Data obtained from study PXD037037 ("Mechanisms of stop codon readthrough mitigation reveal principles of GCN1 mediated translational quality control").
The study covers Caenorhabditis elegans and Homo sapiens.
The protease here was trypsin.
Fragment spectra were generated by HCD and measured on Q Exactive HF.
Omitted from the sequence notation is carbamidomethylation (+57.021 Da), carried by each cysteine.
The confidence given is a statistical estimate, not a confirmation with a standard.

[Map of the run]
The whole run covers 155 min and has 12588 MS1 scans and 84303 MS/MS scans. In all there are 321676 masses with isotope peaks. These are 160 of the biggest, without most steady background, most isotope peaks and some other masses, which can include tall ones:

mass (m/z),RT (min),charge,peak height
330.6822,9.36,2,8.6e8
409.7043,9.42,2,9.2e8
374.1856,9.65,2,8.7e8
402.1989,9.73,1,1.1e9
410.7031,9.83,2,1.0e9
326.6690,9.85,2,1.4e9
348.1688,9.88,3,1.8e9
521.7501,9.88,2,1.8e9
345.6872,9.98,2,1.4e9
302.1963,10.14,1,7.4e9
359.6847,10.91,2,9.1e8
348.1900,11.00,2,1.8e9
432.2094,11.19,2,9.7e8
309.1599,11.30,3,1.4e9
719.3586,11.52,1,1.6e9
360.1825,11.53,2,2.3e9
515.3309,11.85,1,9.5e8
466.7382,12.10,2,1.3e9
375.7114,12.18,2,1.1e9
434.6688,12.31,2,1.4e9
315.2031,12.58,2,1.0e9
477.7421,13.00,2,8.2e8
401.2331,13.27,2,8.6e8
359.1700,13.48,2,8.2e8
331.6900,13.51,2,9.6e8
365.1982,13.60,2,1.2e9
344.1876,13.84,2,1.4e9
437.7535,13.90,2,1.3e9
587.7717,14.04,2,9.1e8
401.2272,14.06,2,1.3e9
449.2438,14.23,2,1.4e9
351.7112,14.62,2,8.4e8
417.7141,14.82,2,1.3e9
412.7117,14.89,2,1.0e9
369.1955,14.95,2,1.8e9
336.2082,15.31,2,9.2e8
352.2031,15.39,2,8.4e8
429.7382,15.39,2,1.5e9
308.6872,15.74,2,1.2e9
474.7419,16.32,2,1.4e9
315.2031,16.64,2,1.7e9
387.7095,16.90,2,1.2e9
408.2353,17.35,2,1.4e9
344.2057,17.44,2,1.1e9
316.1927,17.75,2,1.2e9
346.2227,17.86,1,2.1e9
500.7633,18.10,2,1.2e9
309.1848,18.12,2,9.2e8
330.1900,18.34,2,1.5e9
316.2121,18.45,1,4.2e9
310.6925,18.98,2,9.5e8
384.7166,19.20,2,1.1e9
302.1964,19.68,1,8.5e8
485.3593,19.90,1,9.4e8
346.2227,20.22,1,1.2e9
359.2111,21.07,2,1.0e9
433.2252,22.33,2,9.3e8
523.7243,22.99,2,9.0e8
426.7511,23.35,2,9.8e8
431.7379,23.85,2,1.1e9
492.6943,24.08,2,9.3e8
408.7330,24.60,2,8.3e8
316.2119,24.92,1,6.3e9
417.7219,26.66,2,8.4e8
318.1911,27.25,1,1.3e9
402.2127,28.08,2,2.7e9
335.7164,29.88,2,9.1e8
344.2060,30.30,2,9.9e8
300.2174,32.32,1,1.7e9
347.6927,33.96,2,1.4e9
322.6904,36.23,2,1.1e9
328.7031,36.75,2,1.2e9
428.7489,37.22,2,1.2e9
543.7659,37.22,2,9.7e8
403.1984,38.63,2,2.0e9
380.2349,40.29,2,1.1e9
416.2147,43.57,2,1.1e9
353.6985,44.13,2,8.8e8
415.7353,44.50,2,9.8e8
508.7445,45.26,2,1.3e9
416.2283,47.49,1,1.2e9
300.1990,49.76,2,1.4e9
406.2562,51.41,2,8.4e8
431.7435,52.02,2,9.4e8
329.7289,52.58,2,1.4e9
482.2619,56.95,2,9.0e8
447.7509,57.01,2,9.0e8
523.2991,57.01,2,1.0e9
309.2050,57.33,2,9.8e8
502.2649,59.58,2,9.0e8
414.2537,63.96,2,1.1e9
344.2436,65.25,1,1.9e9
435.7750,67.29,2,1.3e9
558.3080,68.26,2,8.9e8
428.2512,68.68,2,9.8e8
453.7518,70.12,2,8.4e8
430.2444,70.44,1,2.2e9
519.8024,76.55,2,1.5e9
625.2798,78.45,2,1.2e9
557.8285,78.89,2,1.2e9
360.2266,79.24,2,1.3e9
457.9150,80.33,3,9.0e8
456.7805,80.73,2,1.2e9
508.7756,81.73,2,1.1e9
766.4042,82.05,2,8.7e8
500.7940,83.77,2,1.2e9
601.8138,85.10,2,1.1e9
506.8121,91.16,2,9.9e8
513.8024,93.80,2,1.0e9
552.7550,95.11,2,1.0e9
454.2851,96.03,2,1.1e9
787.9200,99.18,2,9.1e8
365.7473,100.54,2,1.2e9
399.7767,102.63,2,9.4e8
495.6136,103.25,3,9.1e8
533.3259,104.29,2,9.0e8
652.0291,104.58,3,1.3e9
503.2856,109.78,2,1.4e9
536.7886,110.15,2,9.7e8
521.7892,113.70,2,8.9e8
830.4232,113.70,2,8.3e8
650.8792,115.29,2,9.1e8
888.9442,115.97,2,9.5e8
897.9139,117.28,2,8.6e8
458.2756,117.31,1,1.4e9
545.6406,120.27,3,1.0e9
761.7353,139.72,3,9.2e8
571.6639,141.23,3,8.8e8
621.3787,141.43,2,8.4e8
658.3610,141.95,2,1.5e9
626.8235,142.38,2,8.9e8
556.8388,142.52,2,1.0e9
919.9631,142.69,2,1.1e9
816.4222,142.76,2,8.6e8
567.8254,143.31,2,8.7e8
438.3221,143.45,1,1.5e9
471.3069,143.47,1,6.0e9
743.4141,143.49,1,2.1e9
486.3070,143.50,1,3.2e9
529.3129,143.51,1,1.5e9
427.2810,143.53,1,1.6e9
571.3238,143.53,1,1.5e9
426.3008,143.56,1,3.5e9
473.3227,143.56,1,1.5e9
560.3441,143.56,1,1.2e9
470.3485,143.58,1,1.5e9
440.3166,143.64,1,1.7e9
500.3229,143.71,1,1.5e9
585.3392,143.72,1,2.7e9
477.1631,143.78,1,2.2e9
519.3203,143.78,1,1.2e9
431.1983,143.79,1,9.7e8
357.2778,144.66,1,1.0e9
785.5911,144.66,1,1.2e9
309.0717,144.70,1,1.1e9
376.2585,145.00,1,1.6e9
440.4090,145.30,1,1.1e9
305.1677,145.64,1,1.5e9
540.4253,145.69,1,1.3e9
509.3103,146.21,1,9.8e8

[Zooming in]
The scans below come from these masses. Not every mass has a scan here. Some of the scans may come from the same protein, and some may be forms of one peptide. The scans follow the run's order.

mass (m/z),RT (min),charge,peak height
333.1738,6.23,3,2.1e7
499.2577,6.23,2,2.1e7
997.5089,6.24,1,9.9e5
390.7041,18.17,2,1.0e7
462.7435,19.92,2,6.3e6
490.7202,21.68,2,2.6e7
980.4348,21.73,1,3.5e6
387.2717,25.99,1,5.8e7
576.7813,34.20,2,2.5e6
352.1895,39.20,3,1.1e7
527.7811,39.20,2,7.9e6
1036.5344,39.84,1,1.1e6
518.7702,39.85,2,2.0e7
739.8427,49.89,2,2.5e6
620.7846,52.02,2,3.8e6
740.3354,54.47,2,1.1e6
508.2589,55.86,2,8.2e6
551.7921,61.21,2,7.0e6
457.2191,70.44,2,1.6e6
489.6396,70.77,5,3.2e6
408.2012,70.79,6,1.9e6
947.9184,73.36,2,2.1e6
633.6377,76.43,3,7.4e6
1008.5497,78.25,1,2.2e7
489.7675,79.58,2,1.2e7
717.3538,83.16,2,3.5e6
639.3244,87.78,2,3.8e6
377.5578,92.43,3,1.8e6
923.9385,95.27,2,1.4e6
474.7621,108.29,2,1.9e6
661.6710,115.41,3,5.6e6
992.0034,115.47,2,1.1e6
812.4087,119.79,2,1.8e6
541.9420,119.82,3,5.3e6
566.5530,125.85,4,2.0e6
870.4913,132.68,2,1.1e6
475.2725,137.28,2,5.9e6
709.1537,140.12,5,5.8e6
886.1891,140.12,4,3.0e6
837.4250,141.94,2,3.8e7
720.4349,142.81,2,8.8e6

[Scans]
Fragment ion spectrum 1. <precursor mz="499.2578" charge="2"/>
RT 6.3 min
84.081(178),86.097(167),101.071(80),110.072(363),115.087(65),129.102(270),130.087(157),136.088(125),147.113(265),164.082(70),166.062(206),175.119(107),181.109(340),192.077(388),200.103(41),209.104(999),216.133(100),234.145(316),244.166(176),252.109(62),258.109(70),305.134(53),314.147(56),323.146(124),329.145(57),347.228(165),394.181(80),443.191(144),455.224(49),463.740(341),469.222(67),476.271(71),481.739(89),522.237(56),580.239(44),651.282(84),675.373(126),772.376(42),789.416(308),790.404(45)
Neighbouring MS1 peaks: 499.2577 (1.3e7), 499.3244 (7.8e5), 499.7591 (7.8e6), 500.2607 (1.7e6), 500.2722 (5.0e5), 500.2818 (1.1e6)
Annotated peaks:
  147.113 y1
  234.145 y2
  347.228 y3
  476.271 y4
  675.373 y6
  789.416 y7
  463.740 y8++
  209.104 b2
  323.146 b3
  394.181 b4
  522.237 b5
  651.282 b6
  129.102 y1-H2O
  130.087 y1-NH3
  216.133 y2-H2O
  772.376 y7-NH3
  455.224 y8-NH3++
  305.134 b3-H2O
  181.109 a2
  200.103 internal AQ
  252.109 internal HN
  258.109 internal QE
  314.147 internal NAQ
  329.145 internal AQE
  443.191 internal NAQE
  84.081 imm. K-NH3
  86.097 imm. L/I
  101.071 imm. Q
  110.072 imm. H
First choice: AHNAQELSK (99%)
Source protein: t-SNARE coiled-coil homology domain-containing protein (syx-7, O62236)

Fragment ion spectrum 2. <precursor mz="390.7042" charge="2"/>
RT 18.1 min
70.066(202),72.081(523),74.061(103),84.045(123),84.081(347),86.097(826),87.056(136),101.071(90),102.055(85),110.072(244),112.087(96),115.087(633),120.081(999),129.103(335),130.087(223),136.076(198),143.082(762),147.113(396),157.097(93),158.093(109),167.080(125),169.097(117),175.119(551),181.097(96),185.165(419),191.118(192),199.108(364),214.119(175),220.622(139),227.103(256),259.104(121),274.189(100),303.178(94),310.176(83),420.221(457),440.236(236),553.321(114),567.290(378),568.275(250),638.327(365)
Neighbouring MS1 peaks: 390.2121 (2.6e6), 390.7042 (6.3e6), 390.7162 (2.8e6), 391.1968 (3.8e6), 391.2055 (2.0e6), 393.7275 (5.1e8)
Annotated peaks:
  175.119 y1
  420.221 y4
  567.290 y5
  638.327 y6
  143.082 b2
  214.119 b3
  158.093 y1-NH3
  115.087 a2
  112.087 imm. R-NH3
  120.081 imm. F
First choice: AAAFSSAR (99%)
Source protein: DUF4149 domain-containing protein (CELE_F21F3.6, P91269)

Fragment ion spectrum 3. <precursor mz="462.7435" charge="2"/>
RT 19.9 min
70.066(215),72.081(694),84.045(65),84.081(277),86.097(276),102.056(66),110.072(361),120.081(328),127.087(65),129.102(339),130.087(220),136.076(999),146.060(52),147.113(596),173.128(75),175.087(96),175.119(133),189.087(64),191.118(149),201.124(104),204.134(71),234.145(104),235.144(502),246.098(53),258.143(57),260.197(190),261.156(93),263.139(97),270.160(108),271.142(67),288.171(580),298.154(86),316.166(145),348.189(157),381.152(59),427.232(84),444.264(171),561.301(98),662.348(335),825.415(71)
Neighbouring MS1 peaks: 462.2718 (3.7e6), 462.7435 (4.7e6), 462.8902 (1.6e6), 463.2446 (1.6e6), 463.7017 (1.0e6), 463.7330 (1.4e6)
Annotated peaks:
  147.113 y1
  204.134 y2
  261.156 y3
  348.189 y4
  561.301 y6
  662.348 y7
  825.415 y8
  263.139 b2
  129.102 y1-H2O
  130.087 y1-NH3
  235.144 a2
  173.128 internal TV-CO
  201.124 internal TV
  72.081 imm. V
  84.081 imm. K-NH3
  136.076 imm. Y
First choice: VYTVNSGGK (99%)
Source protein: Amino acid transporter transmembrane domain-containing protein (CELE_Y18D10A.23, Q9XW19)

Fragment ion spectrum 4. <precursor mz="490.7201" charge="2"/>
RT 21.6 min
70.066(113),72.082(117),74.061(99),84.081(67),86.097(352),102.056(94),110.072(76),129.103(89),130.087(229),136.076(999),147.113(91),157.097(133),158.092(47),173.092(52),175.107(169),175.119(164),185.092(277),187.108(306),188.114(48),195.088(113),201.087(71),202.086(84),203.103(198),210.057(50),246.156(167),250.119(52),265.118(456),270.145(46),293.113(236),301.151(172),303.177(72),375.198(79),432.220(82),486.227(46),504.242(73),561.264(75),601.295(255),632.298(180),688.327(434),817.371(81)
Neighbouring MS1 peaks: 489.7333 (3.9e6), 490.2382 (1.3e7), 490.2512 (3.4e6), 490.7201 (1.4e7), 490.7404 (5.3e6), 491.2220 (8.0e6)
Annotated peaks:
  175.119 y1
  246.156 y2
  375.198 y3
  504.242 y4
  601.295 y5
  301.151 y5++
  688.327 y6
  817.371 y7
  293.113 b2
  158.092 y1-NH3
  486.227 y4-H2O
  265.118 a2
  157.097 internal SP-CO
  173.092 internal EA-CO
  185.092 internal SP
  201.087 internal EA
  70.066 imm. P
  102.056 imm. E
  136.076 imm. Y
First choice: YESPEEAR (99%)
Source protein: DUF4149 domain-containing protein (CELE_F21F3.6, P91269)

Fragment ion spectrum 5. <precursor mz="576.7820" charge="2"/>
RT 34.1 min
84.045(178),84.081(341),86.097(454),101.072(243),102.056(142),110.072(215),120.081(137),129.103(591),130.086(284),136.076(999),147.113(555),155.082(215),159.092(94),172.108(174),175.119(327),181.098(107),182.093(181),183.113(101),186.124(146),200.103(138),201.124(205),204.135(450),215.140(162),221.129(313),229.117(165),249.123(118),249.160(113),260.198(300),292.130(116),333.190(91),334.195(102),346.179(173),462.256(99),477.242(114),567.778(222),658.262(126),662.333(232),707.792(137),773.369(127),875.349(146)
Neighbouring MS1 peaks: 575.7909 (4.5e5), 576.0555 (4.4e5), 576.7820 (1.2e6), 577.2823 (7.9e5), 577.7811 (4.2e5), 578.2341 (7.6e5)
Annotated peaks:
  147.113 y1
  260.198 y2
  462.256 y4
  662.333 y6
  200.103 b2
  129.103 y1-H2O
  130.086 y1-NH3
  773.369 y7-NH3
  182.093 b2-H2O
  875.349 b8-H2O
  101.072 a1
  172.108 a2
  567.778 prec-H2O++
  201.124 internal DL-CO
  229.117 internal DL
  292.130 internal YQ
  84.045 imm. E-H2O
  84.081 imm. K-NH3
  86.097 imm. L/I
  102.056 imm. E
  136.076 imm. Y
First choice: QAYQAESDLK (99%)
Source protein: Ubiquitin-like domain-containing protein (tag-353, Q93559)

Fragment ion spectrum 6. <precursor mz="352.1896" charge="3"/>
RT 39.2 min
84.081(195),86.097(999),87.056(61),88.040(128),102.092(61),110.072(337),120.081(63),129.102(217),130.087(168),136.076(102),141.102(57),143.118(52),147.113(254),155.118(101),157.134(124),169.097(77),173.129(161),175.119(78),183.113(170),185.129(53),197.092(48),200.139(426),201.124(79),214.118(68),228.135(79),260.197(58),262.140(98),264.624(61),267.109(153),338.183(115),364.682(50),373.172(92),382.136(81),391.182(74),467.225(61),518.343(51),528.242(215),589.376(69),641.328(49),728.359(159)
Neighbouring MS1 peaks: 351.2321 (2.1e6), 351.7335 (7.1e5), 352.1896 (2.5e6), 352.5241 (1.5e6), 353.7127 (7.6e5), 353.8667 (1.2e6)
Annotated peaks:
  147.113 y1
  262.140 y2
  391.182 y3
  528.242 y4
  264.624 y4++
  641.328 y5
  728.359 y6
  364.682 y6++
  214.118 b2
  129.102 y1-H2O
  130.087 y1-NH3
  373.172 y3-H2O
  197.092 b2-NH3
  173.129 internal LS-CO
  183.113 internal LS-H2O
  200.139 internal NL-CO
  201.124 internal LS
  228.135 internal NL
  267.109 internal HE
  338.183 internal SIH
  382.136 internal HED
  467.225 internal SIHE
  84.081 imm. K-NH3
  86.097 imm. L/I
  87.056 imm. N
  88.040 imm. D
  110.072 imm. H
First choice: VNLSIHEDK (99%)
Source protein: Kinesin heavy chain (unc-116, P34540)

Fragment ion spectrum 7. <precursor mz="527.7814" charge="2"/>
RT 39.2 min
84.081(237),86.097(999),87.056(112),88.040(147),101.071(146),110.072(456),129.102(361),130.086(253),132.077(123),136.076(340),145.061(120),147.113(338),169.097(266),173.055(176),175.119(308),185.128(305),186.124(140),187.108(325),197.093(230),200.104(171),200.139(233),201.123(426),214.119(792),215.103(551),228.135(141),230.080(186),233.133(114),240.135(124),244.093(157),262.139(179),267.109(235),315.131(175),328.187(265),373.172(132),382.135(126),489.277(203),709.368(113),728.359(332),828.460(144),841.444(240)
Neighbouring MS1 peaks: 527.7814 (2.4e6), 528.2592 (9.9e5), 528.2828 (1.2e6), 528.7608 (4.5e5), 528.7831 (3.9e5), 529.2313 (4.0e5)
Same neutral mass as scan 6, at another charge and at about the same time. Shared peaks include that scan's b2, y1, y2 and y6.
Annotated peaks:
  147.113 y1
  262.139 y2
  728.359 y6
  841.444 y7
  214.119 b2
  129.102 y1-H2O
  130.086 y1-NH3
  373.172 y3-H2O
  197.093 b2-NH3
  186.124 a2
  382.135 internal HED
  84.081 imm. K-NH3
  86.097 imm. L/I
  87.056 imm. N
  88.040 imm. D
  110.072 imm. H
First choice: VNLSIHEDK (99%)
Source protein: Kinesin heavy chain (unc-116, P34540)

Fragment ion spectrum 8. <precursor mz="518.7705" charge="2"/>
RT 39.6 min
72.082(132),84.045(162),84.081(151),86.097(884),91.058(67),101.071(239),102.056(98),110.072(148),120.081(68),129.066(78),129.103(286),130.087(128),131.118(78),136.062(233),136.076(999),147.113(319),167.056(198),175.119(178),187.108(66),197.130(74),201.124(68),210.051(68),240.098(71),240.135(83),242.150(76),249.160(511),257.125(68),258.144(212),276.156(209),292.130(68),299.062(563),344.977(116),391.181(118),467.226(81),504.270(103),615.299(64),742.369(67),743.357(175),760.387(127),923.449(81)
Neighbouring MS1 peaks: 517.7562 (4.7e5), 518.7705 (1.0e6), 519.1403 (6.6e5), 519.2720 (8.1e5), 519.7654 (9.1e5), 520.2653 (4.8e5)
Annotated peaks:
  147.113 y1
  276.156 y2
  391.181 y3
  504.270 y4
  760.387 y6
  923.449 y7
  129.103 y1-H2O
  130.087 y1-NH3
  258.144 y2-H2O
  615.299 y5-NH3
  742.369 y6-H2O
  743.357 y6-NH3
  249.160 a2
  242.150 internal QL
  257.125 internal QQ
  292.130 internal YQ
  84.045 imm. E-H2O
  84.081 imm. K-NH3
  86.097 imm. L/I
  101.071 imm. Q
  102.056 imm. E
  136.076 imm. Y
First choice: LYQQLDEK (99%)
Source protein: Kinesin heavy chain (unc-116, P34540)

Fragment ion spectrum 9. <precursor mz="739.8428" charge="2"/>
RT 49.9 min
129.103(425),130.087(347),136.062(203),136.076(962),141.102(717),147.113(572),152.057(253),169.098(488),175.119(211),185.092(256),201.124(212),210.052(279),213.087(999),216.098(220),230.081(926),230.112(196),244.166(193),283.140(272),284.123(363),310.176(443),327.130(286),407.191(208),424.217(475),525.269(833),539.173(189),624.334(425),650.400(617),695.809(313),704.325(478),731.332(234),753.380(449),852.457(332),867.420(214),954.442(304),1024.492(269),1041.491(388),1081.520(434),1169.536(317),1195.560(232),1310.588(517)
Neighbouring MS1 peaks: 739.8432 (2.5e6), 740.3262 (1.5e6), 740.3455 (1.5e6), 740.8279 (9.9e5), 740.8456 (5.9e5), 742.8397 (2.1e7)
Annotated peaks:
  147.113 y1
  310.176 y2
  424.217 y3
  525.269 y4
  624.334 y5
  753.380 y6
  852.457 y7
  1024.492 y9
  1081.520 y10
  1195.560 y11
  1310.588 y12
  704.325 y13++
  169.098 b2
  284.123 b3
  129.103 y1-H2O
  130.087 y1-NH3
  407.191 y3-NH3
  695.809 y13-NH3++
  141.102 a2
  731.332 prec-NH3++
  185.092 internal PD-CO
  201.124 internal VT
  213.087 internal PD
  216.098 internal TN
  327.130 internal PDN
  136.076 imm. Y
First choice: APDNGGDVEVTNYK (99%)
Source protein: Tyrosine--tRNA ligase (yars-1, G5ED95)

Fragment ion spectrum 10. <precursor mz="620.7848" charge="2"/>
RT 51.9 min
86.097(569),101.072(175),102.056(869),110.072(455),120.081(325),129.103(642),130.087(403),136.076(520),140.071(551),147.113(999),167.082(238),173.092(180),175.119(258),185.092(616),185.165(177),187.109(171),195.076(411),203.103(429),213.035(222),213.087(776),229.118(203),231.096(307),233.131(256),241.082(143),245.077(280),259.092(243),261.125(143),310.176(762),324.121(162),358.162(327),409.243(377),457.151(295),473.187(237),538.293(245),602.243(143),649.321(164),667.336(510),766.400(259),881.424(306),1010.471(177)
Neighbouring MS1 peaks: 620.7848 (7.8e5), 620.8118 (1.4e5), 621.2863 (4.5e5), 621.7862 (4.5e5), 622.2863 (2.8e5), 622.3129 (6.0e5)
Annotated peaks:
  147.113 y1
  310.176 y2
  409.243 y3
  538.293 y4
  667.336 y5
  766.400 y6
  881.424 y7
  1010.471 y8
  231.096 b2
  129.103 y1-H2O
  130.087 y1-NH3
  649.321 y5-H2O
  213.087 b2-H2O
  457.151 b4-H2O
  102.056 a1
  203.103 a2
  229.118 internal VE
  241.082 internal EE-H2O
  245.077 internal ED
  259.092 internal EE
  358.162 internal VEE
  473.187 internal EDVE
  136.076 imm. Y
First choice: ETEDVEEVYK (99%)
Source protein: Large ribosomal subunit protein mL52 (CELE_Y95D11A.1, Q9U1P7)

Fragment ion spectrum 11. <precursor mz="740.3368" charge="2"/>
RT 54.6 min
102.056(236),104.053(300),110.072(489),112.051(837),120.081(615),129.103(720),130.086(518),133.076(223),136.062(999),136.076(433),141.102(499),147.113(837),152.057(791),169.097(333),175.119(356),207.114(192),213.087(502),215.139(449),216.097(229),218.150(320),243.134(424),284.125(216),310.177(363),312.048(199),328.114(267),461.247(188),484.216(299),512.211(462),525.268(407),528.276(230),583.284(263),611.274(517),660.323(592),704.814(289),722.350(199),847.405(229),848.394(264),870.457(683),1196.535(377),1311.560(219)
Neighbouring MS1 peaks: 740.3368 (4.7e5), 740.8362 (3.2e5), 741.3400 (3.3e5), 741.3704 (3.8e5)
Relative to scan 9, the neutral mass is about 0.99 Da heavier. The peaks in common include scan 9's b2, b3, y1, y2 and y4. Shifted by that mass, divided by the ion's charge: that scan's y11 to 1196.535, y12 to 1311.560, y13++ to 704.814.
Annotated peaks:
  147.113 y1
  310.177 y2
  525.268 y4
  1196.535 y11
  1311.560 y12
  704.814 y13++
  169.097 b2
  284.125 b3
  129.103 y1-H2O
  130.086 y1-NH3
  141.102 a2
  328.114 internal PDN(deam)
  102.056 imm. E
  136.076 imm. Y
First choice: APDN(deam)GGDVEVTNYK (80%); other (20%)
Source protein: Tyrosine--tRNA ligase (yars-1, G5ED95), if the peptide is right

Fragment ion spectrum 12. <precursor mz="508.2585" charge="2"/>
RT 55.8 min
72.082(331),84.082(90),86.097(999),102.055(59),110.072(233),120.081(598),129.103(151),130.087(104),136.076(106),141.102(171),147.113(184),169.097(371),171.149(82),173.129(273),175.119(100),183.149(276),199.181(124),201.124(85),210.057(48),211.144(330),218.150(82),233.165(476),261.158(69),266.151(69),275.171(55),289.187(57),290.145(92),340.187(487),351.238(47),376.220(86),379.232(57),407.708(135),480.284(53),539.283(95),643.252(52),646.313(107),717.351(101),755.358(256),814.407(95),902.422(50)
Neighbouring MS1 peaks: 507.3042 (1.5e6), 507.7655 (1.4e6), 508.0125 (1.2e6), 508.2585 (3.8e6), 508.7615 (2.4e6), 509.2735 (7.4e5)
Annotated peaks:
  147.113 y1
  218.150 y2
  289.187 y3
  376.220 y4
  539.283 y5
  755.358 y7
  902.422 y8
  261.158 b2
  129.103 y1-H2O
  130.087 y1-NH3
  201.124 y2-NH3
  233.165 a2
  84.082 imm. K-NH3
  86.097 imm. L/I
  102.055 imm. E
  120.081 imm. F
  136.076 imm. Y
First choice: LFSEYSAAK (99%)
Source protein: Kinesin heavy chain (unc-116, P34540)

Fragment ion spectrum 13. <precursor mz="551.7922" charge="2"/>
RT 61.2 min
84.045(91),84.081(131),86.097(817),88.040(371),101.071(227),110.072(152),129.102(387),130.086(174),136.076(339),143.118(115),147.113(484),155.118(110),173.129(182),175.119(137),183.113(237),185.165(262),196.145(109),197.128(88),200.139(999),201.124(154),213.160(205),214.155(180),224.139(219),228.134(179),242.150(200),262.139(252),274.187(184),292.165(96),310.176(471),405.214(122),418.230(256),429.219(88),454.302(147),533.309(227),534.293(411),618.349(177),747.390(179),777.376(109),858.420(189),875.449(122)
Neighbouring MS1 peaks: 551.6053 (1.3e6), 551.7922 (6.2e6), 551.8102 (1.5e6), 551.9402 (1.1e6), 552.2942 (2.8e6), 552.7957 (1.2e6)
Annotated peaks:
  147.113 y1
  262.139 y2
  418.230 y4
  618.349 y6
  747.390 y7
  875.449 y8
  228.134 b2
  129.102 y1-H2O
  130.086 y1-NH3
  858.420 y8-NH3
  429.219 y8-H2O++
  200.139 a2
  173.129 internal SL-CO
  183.113 internal SL-H2O
  201.124 internal SL
  214.155 internal LQ-CO
  242.150 internal LQ
  84.045 imm. E-H2O
  84.081 imm. K-NH3
  86.097 imm. L/I
  88.040 imm. D
  101.071 imm. Q
First choice: NLQESLGVDK (99%)
Source protein: Tyrosine--tRNA ligase (yars-1, G5ED95)

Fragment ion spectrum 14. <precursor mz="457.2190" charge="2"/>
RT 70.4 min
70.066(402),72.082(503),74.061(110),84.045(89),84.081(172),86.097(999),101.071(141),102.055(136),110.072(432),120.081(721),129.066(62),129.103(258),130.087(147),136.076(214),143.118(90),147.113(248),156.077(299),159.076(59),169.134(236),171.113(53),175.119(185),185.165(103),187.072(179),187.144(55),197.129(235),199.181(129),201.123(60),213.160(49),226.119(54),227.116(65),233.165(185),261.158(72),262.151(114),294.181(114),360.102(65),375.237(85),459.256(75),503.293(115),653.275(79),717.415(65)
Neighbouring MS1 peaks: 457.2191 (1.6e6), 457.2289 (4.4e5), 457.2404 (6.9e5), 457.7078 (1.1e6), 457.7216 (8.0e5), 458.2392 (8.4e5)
Annotated peaks:
  147.113 y1
  294.181 y2
  653.275 y5
  261.158 b2
  129.103 y1-H2O
  130.087 y1-NH3
  233.165 a2
  360.102 internal DED
  84.045 imm. E-H2O
  84.081 imm. K-NH3
  86.097 imm. L/I
  102.055 imm. E
  120.081 imm. F
First choice: FIDEDFK (40%); other (60%)
Source protein: G-patch domain and KOW motifs-containing protein homolog 1 (gkow-1, Q21924), if the peptide is right

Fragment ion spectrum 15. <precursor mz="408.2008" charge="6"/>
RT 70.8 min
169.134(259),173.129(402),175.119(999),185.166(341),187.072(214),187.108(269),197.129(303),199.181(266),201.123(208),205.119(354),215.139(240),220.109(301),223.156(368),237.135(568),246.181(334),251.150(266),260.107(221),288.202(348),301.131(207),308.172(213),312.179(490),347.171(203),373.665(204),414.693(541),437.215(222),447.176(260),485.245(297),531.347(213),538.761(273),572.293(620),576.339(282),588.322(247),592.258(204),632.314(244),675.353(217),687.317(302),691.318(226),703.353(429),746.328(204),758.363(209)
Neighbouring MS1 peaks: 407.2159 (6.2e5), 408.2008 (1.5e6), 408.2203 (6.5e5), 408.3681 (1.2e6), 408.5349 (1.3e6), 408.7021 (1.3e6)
Annotated peaks:
  175.119 y1
  312.179 y2
  205.119 y3++
  572.293 y4
  687.317 y5
  758.363 y6
  237.135 b2
  308.172 b3
  691.318 b6
  414.693 b7++
  437.215 internal HLAD
  447.176 internal N(deam)GHH
First choice: VHAGYYHISVN(deam)GHHLADYPHR (90%)
Source protein: Galectin (lec-10, G5EBV4)

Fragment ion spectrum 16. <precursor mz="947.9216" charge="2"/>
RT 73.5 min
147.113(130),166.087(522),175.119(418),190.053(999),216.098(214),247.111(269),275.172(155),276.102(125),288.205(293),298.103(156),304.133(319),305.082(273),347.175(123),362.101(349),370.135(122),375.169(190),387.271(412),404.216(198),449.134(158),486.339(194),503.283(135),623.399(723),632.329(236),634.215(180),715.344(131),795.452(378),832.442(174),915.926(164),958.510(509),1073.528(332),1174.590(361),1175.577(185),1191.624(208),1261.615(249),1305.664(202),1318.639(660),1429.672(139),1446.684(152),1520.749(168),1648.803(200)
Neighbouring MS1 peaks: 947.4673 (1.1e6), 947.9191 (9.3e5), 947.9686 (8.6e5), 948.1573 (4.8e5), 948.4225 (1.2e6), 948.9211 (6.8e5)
Annotated peaks:
  175.119 y1
  288.205 y2
  387.271 y3
  486.339 y4
  623.399 y5
  795.452 y7
  958.510 y8
  1073.528 y9
  1174.590 y10
  1261.615 y11
  1318.639 y12
  1446.684 y13
  190.053 b1
  305.082 b2
  362.101 b3
  449.134 b4
  634.215 b6
  1429.672 y13-NH3
  715.344 y13-NH3++
  298.103 b3-CH4SO
  216.098 internal SQ
First choice: (ac)-M(ox)DGSQGSTDYGDHVVLR (99%)
Source protein: Serine/threonine-protein kinase dkf-1 (dkf-1, Q9XUJ7)
Probably mixed in: VM(ox)GASQNGSTITVEVEGAK/2 at m/z 947.47, with y1 147.113, b2 247.111, y3 275.172, b3 304.133, b4 375.169, y4 404.216, y5 503.283, y6 632.329, y8 832.442

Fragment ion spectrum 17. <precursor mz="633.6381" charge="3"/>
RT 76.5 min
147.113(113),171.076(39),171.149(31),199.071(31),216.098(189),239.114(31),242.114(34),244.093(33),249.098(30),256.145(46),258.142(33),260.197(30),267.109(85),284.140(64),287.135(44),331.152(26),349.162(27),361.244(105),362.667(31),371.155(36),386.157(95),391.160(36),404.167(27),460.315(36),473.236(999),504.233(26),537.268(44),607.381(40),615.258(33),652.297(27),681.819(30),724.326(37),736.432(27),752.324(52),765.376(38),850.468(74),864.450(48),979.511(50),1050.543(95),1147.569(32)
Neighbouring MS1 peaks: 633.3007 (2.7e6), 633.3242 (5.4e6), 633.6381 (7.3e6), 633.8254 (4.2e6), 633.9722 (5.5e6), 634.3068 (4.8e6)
Annotated peaks:
  147.113 y1
  537.268 y4
  652.297 y5
  765.376 y6
  864.450 y7
  1050.543 y8
  1147.569 y9
  267.109 b2
  404.167 b3
  615.258 b5
  752.324 b6
  681.819 b11++
  258.142 y2-H2O
  249.098 b2-H2O
  386.157 b3-H2O
  239.114 a2
  724.326 a6
  349.162 internal HPN
  391.160 internal FNE
First choice: HEHPNHPWVIDFNEK (99%)
Source protein: Coatomer subunit epsilon (cope-1, O62246)

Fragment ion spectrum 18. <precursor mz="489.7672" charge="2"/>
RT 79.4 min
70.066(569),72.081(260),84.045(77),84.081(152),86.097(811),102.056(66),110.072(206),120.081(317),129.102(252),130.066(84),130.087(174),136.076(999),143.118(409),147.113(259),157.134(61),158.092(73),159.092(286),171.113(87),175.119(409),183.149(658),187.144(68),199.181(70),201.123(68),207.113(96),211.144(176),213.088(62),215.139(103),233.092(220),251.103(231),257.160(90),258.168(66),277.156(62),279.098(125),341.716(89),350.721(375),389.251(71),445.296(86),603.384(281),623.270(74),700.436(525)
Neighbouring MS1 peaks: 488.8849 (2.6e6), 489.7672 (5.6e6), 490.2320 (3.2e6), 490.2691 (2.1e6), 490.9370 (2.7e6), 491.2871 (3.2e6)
Annotated peaks:
  175.119 y1
  389.251 y3
  603.384 y5
  700.436 y6
  350.721 y6++
  279.098 b2
  158.092 y1-NH3
  341.716 y6-H2O++
  251.103 a2
  183.149 internal PI-CO
  187.144 internal IT-CO
  211.144 internal PI
  213.088 internal DP
  215.139 internal IT
  70.066 imm. P
  86.097 imm. L/I
  136.076 imm. Y
First choice: YDPITTLR (95%)
Source protein: Trehalase (tre-1, G5EC40)

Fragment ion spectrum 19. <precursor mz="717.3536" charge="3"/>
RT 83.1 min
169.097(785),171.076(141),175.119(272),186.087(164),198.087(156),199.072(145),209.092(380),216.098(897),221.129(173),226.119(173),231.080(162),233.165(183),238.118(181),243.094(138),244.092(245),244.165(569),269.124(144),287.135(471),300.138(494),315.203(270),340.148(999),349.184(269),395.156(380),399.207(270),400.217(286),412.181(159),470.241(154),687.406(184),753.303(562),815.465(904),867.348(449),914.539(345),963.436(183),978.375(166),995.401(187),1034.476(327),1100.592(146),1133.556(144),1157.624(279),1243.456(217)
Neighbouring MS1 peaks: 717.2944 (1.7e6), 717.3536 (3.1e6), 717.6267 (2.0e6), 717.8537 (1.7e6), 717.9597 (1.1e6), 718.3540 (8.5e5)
Annotated peaks:
  175.119 y1
  963.436 y9
  1034.476 y10
First choice: KAAQTEKAGMVAAEMDAQ(deam)AAR selected as M+1 (25%); KAAQ(deam)TEKAGMVAAEMDAQAAR selected as M+1 (20%); other (55%)
Source protein: t-SNARE coiled-coil homology domain-containing protein (syx-7, O62236), if the peptide is right

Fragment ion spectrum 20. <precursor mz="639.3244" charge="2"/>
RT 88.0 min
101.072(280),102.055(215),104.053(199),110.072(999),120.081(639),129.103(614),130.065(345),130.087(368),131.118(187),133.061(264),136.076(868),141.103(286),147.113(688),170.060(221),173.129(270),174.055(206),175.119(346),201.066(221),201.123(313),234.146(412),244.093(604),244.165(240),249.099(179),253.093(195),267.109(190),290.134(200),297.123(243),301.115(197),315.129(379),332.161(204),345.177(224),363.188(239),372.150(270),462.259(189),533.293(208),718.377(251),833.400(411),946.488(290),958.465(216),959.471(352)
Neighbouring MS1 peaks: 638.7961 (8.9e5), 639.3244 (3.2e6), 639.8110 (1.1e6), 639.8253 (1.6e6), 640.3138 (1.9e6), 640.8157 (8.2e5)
Annotated peaks:
  147.113 y1
  244.093 b2
  315.129 b3
  129.103 y1-H2O
  130.087 y1-NH3
  833.400 y7-NH3
  946.488 y8-NH3
  297.123 b3-H2O
  101.072 imm. Q
  102.055 imm. E
  104.053 imm. M
First choice: DQAIELLNSM(ox)K (90%)
Source protein: VWFA domain-containing protein (kola-1, Q8IFX6)

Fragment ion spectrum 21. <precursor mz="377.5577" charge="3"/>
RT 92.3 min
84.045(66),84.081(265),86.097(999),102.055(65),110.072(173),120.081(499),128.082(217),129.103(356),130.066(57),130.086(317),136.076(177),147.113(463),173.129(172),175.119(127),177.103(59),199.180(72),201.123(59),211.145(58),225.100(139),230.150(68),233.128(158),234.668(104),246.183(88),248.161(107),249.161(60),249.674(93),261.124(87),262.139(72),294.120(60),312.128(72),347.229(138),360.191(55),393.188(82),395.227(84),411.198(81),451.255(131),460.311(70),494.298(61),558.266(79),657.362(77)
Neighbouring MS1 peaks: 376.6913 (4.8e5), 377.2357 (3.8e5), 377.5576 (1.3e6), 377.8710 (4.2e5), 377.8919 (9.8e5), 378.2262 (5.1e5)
Annotated peaks:
  147.113 y1
  246.183 y2
  347.229 y3
  460.311 y4
  225.100 b2
  312.128 b3
  411.198 b4
  558.266 b5
  129.103 y1-H2O
  130.086 y1-NH3
  294.120 b3-H2O
  393.188 b4-H2O
  173.129 internal TV-CO
  201.123 internal TV
  84.081 imm. K-NH3
  86.097 imm. L/I
  110.072 imm. H
  120.081 imm. F
First choice: SHSVFLITVK (99%)
Source protein: Kinesin heavy chain (unc-116, P34540)

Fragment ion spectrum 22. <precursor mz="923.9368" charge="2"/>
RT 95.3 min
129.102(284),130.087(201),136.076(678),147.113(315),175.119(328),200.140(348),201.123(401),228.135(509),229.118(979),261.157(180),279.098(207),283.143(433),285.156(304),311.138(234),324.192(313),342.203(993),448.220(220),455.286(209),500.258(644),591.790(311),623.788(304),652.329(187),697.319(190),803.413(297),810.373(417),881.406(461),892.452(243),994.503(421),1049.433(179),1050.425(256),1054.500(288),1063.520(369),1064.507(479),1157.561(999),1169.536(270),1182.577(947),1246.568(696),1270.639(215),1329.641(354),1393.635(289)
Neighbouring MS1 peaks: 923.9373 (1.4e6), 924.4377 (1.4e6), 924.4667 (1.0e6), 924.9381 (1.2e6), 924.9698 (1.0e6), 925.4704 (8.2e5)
Annotated peaks:
  175.119 y1
  500.258 y5
  803.413 y8
  1169.536 y11
  810.373 y15++
  228.135 b2
  285.156 b3
  448.220 b4
  200.140 a2
  136.076 imm. Y
First choice: NLGYMVDNHGFVPNGGR (99%)
Source protein: Trehalase (tre-1, G5EC40)

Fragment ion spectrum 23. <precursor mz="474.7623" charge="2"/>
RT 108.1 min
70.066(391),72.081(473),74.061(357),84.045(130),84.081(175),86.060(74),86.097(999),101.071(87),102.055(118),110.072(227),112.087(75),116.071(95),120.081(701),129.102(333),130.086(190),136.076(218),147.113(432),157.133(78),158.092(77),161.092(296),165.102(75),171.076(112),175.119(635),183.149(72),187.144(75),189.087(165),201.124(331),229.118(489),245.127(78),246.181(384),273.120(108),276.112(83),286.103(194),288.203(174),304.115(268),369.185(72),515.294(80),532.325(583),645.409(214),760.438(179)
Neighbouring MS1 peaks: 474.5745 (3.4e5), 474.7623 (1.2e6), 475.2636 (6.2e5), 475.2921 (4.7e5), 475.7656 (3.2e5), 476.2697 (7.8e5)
Annotated peaks:
  175.119 y1
  288.203 y2
  645.409 y5
  760.438 y6
  189.087 b2
  304.115 b3
  158.092 y1-NH3
  171.076 b2-H2O
  286.103 b3-H2O
  74.061 a1
  161.092 a2
  86.097 imm. L/I
  112.087 imm. R-NH3
First choice: TSDMIILR (60%); other (40%)
Source protein: Trehalase (tre-1, G5EC40), if the peptide is right

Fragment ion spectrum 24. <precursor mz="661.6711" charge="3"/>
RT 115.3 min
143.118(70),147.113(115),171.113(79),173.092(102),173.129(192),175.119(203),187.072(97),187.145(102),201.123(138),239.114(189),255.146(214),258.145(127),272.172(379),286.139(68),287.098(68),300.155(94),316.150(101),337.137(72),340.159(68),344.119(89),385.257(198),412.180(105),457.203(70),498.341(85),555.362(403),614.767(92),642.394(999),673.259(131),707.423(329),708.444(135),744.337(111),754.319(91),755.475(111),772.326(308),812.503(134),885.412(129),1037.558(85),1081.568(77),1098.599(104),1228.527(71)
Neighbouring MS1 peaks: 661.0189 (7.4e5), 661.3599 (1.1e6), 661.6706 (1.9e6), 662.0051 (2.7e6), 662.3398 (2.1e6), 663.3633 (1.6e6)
Annotated peaks:
  175.119 y1
  272.172 y2
  385.257 y3
  498.341 y4
  555.362 y5
  642.394 y6
  755.475 y7
  812.503 y8
  1098.599 y11
  239.114 b2
  340.159 b3
  673.259 b6
  337.137 b6++
  772.326 b7
  885.412 b8
  1228.527 b12
  614.767 b12++
  255.146 y2-NH3
  1081.568 y11-NH3
  754.319 b7-H2O
  744.337 a7
  143.118 internal IG-CO
  171.113 internal IG
  173.129 internal LS-CO
  187.072 internal EG
  201.123 internal LS
  258.145 internal GLS
  286.139 internal EGV
  287.098 internal GDN
  344.119 internal GDNG
First choice: THTM(ox)EGVIGDNGLSGIIPR (99%)
Source protein: Kinesin heavy chain (unc-116, P34540)

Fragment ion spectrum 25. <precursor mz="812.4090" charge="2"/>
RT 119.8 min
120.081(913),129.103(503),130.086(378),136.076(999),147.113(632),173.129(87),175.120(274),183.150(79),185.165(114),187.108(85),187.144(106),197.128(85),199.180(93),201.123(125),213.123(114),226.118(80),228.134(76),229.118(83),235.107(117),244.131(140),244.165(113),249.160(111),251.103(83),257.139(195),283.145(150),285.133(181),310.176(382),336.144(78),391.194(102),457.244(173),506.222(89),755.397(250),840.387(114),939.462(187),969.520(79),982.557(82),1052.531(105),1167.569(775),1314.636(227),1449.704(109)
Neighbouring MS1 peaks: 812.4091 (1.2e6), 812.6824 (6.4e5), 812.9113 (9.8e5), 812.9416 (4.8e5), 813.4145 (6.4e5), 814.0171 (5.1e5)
Annotated peaks:
  147.113 y1
  310.176 y2
  457.244 y3
  840.387 b6
  939.462 b7
  1167.569 b9
  1314.636 b10
  129.103 y1-H2O
  130.086 y1-NH3
  249.160 a2
  201.123 internal LD-CO
  229.118 internal LD
  120.081 imm. F
  136.076 imm. Y
First choice: YLDREYVLDFYK (99%)
Source protein: Tyrosine--tRNA ligase (yars-1, G5ED95)

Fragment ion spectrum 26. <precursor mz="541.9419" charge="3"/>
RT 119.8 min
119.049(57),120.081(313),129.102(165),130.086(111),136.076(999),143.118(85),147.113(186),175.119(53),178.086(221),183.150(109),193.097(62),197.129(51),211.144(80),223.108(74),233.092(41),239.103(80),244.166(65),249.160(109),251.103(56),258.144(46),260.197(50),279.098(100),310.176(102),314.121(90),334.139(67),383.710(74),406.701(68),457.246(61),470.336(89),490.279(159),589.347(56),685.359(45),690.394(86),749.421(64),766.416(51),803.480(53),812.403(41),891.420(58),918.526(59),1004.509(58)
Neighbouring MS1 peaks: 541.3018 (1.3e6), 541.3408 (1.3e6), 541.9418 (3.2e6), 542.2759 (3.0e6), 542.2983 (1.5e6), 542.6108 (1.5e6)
The same neutral mass as scan 25, in a different charge state and at about the same time. Shared peaks include scan 25's y1, y2 and y3.
Annotated peaks:
  147.113 y1
  310.176 y2
  457.246 y3
  685.359 y5
  129.102 y1-H2O
  130.086 y1-NH3
  766.416 y6-H2O
  383.710 y6-H2O++
  249.160 a2
  812.403 prec++
  120.081 imm. F
  136.076 imm. Y
First choice: YLDREYVLDFYK (90%)
Source protein: Tyrosine--tRNA ligase (yars-1, G5ED95)

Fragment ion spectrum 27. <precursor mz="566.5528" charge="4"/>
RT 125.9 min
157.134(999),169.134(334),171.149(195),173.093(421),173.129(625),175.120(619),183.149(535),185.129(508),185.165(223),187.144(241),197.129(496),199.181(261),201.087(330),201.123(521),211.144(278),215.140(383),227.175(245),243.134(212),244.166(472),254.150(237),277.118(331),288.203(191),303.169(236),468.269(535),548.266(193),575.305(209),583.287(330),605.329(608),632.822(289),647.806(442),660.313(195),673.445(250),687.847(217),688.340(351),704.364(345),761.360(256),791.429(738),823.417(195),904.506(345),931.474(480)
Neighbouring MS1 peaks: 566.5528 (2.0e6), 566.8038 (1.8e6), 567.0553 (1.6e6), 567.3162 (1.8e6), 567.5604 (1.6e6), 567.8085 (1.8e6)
Annotated peaks:
  175.120 y1
  468.269 y4
  605.329 y5
  303.169 y5++
  791.429 y7
  904.506 y8
  575.305 y11++
  632.822 y12++
  185.129 b2
  687.847 y13-H2O++
  688.340 y13-NH3++
  931.474 y17-NH3++
  254.150 b3-H2O
  157.134 a2
  244.166 a3
  173.129 internal LS-CO
  183.149 internal PL-CO
  187.144 internal TI-CO
  197.129 internal TI-H2O
  201.123 internal LS
  211.144 internal PL
  215.140 internal TI
  277.118 internal FE
First choice: ALSIFEPLQDGSTISVHGHVR (90%)
Source protein: Galectin (lec-10, G5EBV4)

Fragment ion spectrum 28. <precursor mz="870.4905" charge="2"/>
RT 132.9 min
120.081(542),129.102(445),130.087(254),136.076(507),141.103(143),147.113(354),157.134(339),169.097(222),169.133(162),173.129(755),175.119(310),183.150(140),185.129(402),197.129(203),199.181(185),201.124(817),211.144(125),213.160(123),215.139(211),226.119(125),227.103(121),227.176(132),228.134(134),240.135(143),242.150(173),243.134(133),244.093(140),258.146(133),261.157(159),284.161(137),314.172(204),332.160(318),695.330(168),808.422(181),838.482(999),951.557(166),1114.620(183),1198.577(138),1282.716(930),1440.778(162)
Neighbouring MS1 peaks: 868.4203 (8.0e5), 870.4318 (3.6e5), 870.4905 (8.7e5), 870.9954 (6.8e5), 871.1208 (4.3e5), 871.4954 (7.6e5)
Annotated peaks:
  175.119 y1
  838.482 y7
  951.557 y8
  1114.620 y9
  1282.716 y11
  1440.778 y13
  201.124 b2
  173.129 a2
  141.103 internal PA-CO
  169.097 internal PA
  183.150 internal LP-CO
  211.144 internal LP
  213.160 internal VL
  227.103 internal PE
  240.135 internal VGT-H2O
  242.150 internal LQ
  258.146 internal VGT
  332.160 internal PAY
  136.076 imm. Y
First choice: TVVGTPAYLPPEVLQR (90%)
Source protein: Serine/threonine-protein kinase dkf-1 (dkf-1, Q9XUJ7)

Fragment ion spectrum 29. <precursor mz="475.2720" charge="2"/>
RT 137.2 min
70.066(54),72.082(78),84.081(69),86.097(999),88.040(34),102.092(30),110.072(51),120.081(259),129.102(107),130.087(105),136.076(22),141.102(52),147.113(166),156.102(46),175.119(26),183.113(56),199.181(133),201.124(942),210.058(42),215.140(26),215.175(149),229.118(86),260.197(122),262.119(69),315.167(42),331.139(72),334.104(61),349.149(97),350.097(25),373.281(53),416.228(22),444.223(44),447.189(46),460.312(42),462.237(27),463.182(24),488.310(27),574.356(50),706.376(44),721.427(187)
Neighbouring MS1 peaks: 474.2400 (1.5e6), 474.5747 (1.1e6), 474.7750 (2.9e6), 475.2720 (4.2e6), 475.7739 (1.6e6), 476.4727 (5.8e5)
Annotated peaks:
  147.113 y1
  260.197 y2
  373.281 y3
  488.310 y4
  201.124 b2
  315.167 b3
  462.237 b4
  129.102 y1-H2O
  130.087 y1-NH3
  183.113 b2-H2O
  444.223 b4-H2O
  229.118 internal DI
  262.119 internal NF
  72.082 imm. V
  84.081 imm. K-NH3
  86.097 imm. L/I
  88.040 imm. D
  120.081 imm. F
First choice: TVNFDIIK (90%); DIFNSLLK (5%)
More than one sequence is compatible with the scan.
Source protein: Origin recognition complex subunit 5 (ORC5, O43913, Homo sapiens)

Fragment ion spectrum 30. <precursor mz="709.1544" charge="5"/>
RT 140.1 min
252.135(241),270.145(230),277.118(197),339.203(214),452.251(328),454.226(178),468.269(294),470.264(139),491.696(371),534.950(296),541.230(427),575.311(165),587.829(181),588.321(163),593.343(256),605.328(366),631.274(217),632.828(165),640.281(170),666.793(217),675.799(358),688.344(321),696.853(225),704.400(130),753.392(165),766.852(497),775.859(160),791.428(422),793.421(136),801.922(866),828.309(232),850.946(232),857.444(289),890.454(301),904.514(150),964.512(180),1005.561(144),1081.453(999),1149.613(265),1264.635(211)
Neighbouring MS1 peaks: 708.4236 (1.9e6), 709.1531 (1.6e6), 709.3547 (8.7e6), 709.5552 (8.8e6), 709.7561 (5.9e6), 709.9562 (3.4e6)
Relative to scan 27, the neutral mass is about 1278.55 Da heavier. Recurring here: scan 27's y4, y5, y7, y8, y11++ and y12++.
Annotated peaks:
  468.269 y4
  605.328 y5
  704.400 y6
  791.428 y7
  904.514 y8
  1005.561 y9
  1149.613 y11
  575.311 y11++
  1264.635 y12
  632.828 y12++
  696.853 y13++
  753.392 y14++
  801.922 y15++
  534.950 y15+++
  828.309 b6
  491.696 b8++
  1081.453 b9
  541.230 b9++
  640.281 b11++
  675.799 b12++
  775.859 b14++
  688.344 y13-NH3++
  857.444 y16-H2O++
  631.274 b11-H2O++
  666.793 b12-H2O++
  766.852 b14-H2O++
  252.135 internal PTA-H2O
  270.145 internal PTA
  277.118 internal FE
  339.203 internal PLQ
  452.251 internal PGVPT
  470.264 internal PTALS
First choice: (ac)-M(ox)HSYHNPGVPTALSIFEPLQDGSTISVHGHVR (99%)
Source protein: Galectin (lec-10, G5EBV4)

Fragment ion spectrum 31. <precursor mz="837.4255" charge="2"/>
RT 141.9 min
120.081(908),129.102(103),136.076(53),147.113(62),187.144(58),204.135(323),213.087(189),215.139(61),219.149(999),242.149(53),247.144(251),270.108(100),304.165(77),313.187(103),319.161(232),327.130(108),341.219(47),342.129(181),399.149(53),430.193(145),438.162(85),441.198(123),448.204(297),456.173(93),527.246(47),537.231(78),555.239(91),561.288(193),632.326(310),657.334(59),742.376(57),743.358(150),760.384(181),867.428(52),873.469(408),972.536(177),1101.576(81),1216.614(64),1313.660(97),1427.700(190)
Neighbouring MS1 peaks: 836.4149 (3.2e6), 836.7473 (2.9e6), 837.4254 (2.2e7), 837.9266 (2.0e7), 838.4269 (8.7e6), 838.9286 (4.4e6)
Annotated peaks:
  147.113 y1
  204.135 y2
  319.161 y3
  448.204 y4
  561.288 y5
  632.326 y6
  760.384 y7
  873.469 y8
  972.536 y9
  1101.576 y10
  1216.614 y11
  1313.660 y12
  657.334 y12++
  1427.700 y14
  247.144 b2
  304.165 b3
  129.102 y1-H2O
  430.193 y4-H2O
  742.376 y7-H2O
  743.358 y7-NH3
  219.149 a2
  213.087 internal PD
  242.149 internal LQ
  270.108 internal GPD
  313.187 internal LQA
  327.130 internal GGPD
  341.219 internal VLQ
  342.129 internal PDE
  399.149 internal GPDE
  441.198 internal PDEV
  120.081 imm. F
First choice: FVGGPDEVLQAIEDGK (99%)
Source protein: Kinesin heavy chain (unc-116, P34540)

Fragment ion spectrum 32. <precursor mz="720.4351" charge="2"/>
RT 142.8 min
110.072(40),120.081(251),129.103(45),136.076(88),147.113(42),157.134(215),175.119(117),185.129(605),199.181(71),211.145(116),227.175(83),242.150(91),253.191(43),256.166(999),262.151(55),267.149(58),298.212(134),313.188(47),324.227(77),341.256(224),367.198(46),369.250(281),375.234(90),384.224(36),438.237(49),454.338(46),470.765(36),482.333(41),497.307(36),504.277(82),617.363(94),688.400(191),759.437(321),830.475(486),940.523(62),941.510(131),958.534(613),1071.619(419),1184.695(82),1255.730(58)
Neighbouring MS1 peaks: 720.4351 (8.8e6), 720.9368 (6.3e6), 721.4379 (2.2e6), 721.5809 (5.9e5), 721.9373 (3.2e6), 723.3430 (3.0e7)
Annotated peaks:
  175.119 y1
  262.151 y2
  375.234 y3
  504.277 y4
  617.363 y5
  688.400 y6
  759.437 y7
  830.475 y8
  958.534 y9
  1071.619 y10
  1184.695 y11
  1255.730 y12
  185.129 b2
  256.166 b3
  369.250 b4
  482.333 b5
  940.523 y9-H2O
  941.510 y9-NH3
  470.765 y9-H2O++
  157.134 a2
  341.256 a4
  454.338 a5
  199.181 internal LL-CO
  227.175 internal LL
  242.150 internal LQ
  298.212 internal ALL
  313.188 internal LQA
  384.224 internal LQAA
First choice: LAALLQAAALELSR (99%)
Source protein: Kinesin heavy chain (unc-116, P34540)

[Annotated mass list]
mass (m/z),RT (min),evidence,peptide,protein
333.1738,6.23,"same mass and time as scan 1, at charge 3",AHNAQELSK,syx-7
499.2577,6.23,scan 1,AHNAQELSK,syx-7
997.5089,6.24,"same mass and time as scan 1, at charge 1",AHNAQELSK,syx-7
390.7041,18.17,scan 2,AAAFSSAR,DUF4149 domain-containing protein (P91269)
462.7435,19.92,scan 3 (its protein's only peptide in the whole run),VYTVNSGGK,Amino acid transporter transmembrane domain-containing protein (Q9XW19) (rests on one peptide)
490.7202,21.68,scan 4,YESPEEAR,DUF4149 domain-containing protein (P91269)
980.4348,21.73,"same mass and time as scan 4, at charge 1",YESPEEAR,DUF4149 domain-containing protein (P91269)
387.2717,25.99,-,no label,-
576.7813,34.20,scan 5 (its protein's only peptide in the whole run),QAYQAESDLK,tag-353 (rests on one peptide)
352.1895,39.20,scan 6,VNLSIHEDK,unc-116
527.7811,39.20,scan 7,VNLSIHEDK,unc-116
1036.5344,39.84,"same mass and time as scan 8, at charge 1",LYQQLDEK,unc-116
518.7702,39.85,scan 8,LYQQLDEK,unc-116
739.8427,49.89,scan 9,APDNGGDVEVTNYK,yars-1
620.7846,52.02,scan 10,ETEDVEEVYK,Large ribosomal subunit protein mL52 (Q9U1P7)
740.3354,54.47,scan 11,APDN(deam)GGDVEVTNYK (uncertain),"yars-1, if the peptide is right"
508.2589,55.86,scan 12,LFSEYSAAK,unc-116
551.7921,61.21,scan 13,NLQESLGVDK,yars-1
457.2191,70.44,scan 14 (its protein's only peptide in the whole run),FIDEDFK (only a guess),"gkow-1, if the peptide is right (rests on one peptide)"
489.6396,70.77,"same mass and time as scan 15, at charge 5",VHAGYYHISVN(deam)GHHLADYPHR,lec-10
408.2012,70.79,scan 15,VHAGYYHISVN(deam)GHHLADYPHR,lec-10
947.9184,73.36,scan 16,(ac)-M(ox)DGSQGSTDYGDHVVLR,dkf-1
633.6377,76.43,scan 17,HEHPNHPWVIDFNEK,cope-1
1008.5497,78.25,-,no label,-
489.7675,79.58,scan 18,YDPITTLR,tre-1
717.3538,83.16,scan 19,KAAQTEKAGMVAAEMDAQ(deam)AAR selected as M+1 (only a guess),"syx-7, if the peptide is right"
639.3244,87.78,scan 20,DQAIELLNSM(ox)K,kola-1
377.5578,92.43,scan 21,SHSVFLITVK,unc-116
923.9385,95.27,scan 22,NLGYMVDNHGFVPNGGR,tre-1
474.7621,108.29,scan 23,TSDMIILR (uncertain),"tre-1, if the peptide is right"
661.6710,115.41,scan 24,THTM(ox)EGVIGDNGLSGIIPR,unc-116
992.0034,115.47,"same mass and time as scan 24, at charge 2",THTM(ox)EGVIGDNGLSGIIPR,unc-116
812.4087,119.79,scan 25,YLDREYVLDFYK,yars-1
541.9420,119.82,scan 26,YLDREYVLDFYK,yars-1
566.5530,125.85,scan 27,ALSIFEPLQDGSTISVHGHVR,lec-10
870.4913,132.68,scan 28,TVVGTPAYLPPEVLQR,dkf-1
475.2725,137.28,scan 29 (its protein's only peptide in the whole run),TVNFDIIK,ORC5 (rests on one peptide)
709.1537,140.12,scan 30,(ac)-M(ox)HSYHNPGVPTALSIFEPLQDGSTISVHGHVR,lec-10
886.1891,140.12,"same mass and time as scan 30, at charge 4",(ac)-M(ox)HSYHNPGVPTALSIFEPLQDGSTISVHGHVR,lec-10
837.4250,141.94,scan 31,FVGGPDEVLQAIEDGK,unc-116
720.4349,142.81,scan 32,LAALLQAAALELSR,unc-116

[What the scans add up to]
- Scans 2 and 4: 2 peptides of DUF4149 domain-containing protein (CELE_F21F3.6, P91269). These scans cover residues 3-18 of its 234 residues.
- Scans 6, 7, 8, 12, 21, 24, 31 and 32: 7 peptides of Kinesin heavy chain (unc-116, P34540). These scans cover residues 95-113, 154-162, 175-190, 207-216, 358-371, 438-445 and 600-608 of its 815 residues.
- Scans 9, 13, 25 and 26: 3 peptides of Tyrosine--tRNA ligase (yars-1, G5ED95). These scans cover residues 26-35, 496-507 and 646-659 of its 722 residues. Scan 11 may belong here too.
- Scans 15, 27 and 30: 3 peptides of Galectin (lec-10, G5EBV4). These scans cover residues 1-32 and 95-115 of its 192 residues.
- Scans 16 and 28: 2 peptides of Serine/threonine-protein kinase dkf-1 (dkf-1, Q9XUJ7). These scans cover residues 1-17 and 588-603 of its 722 residues.
- Scans 18 and 22: 2 peptides of Trehalase (tre-1, G5EC40). These scans cover residues 41-48 and 176-192 of its 567 residues. Scan 23 may belong here too.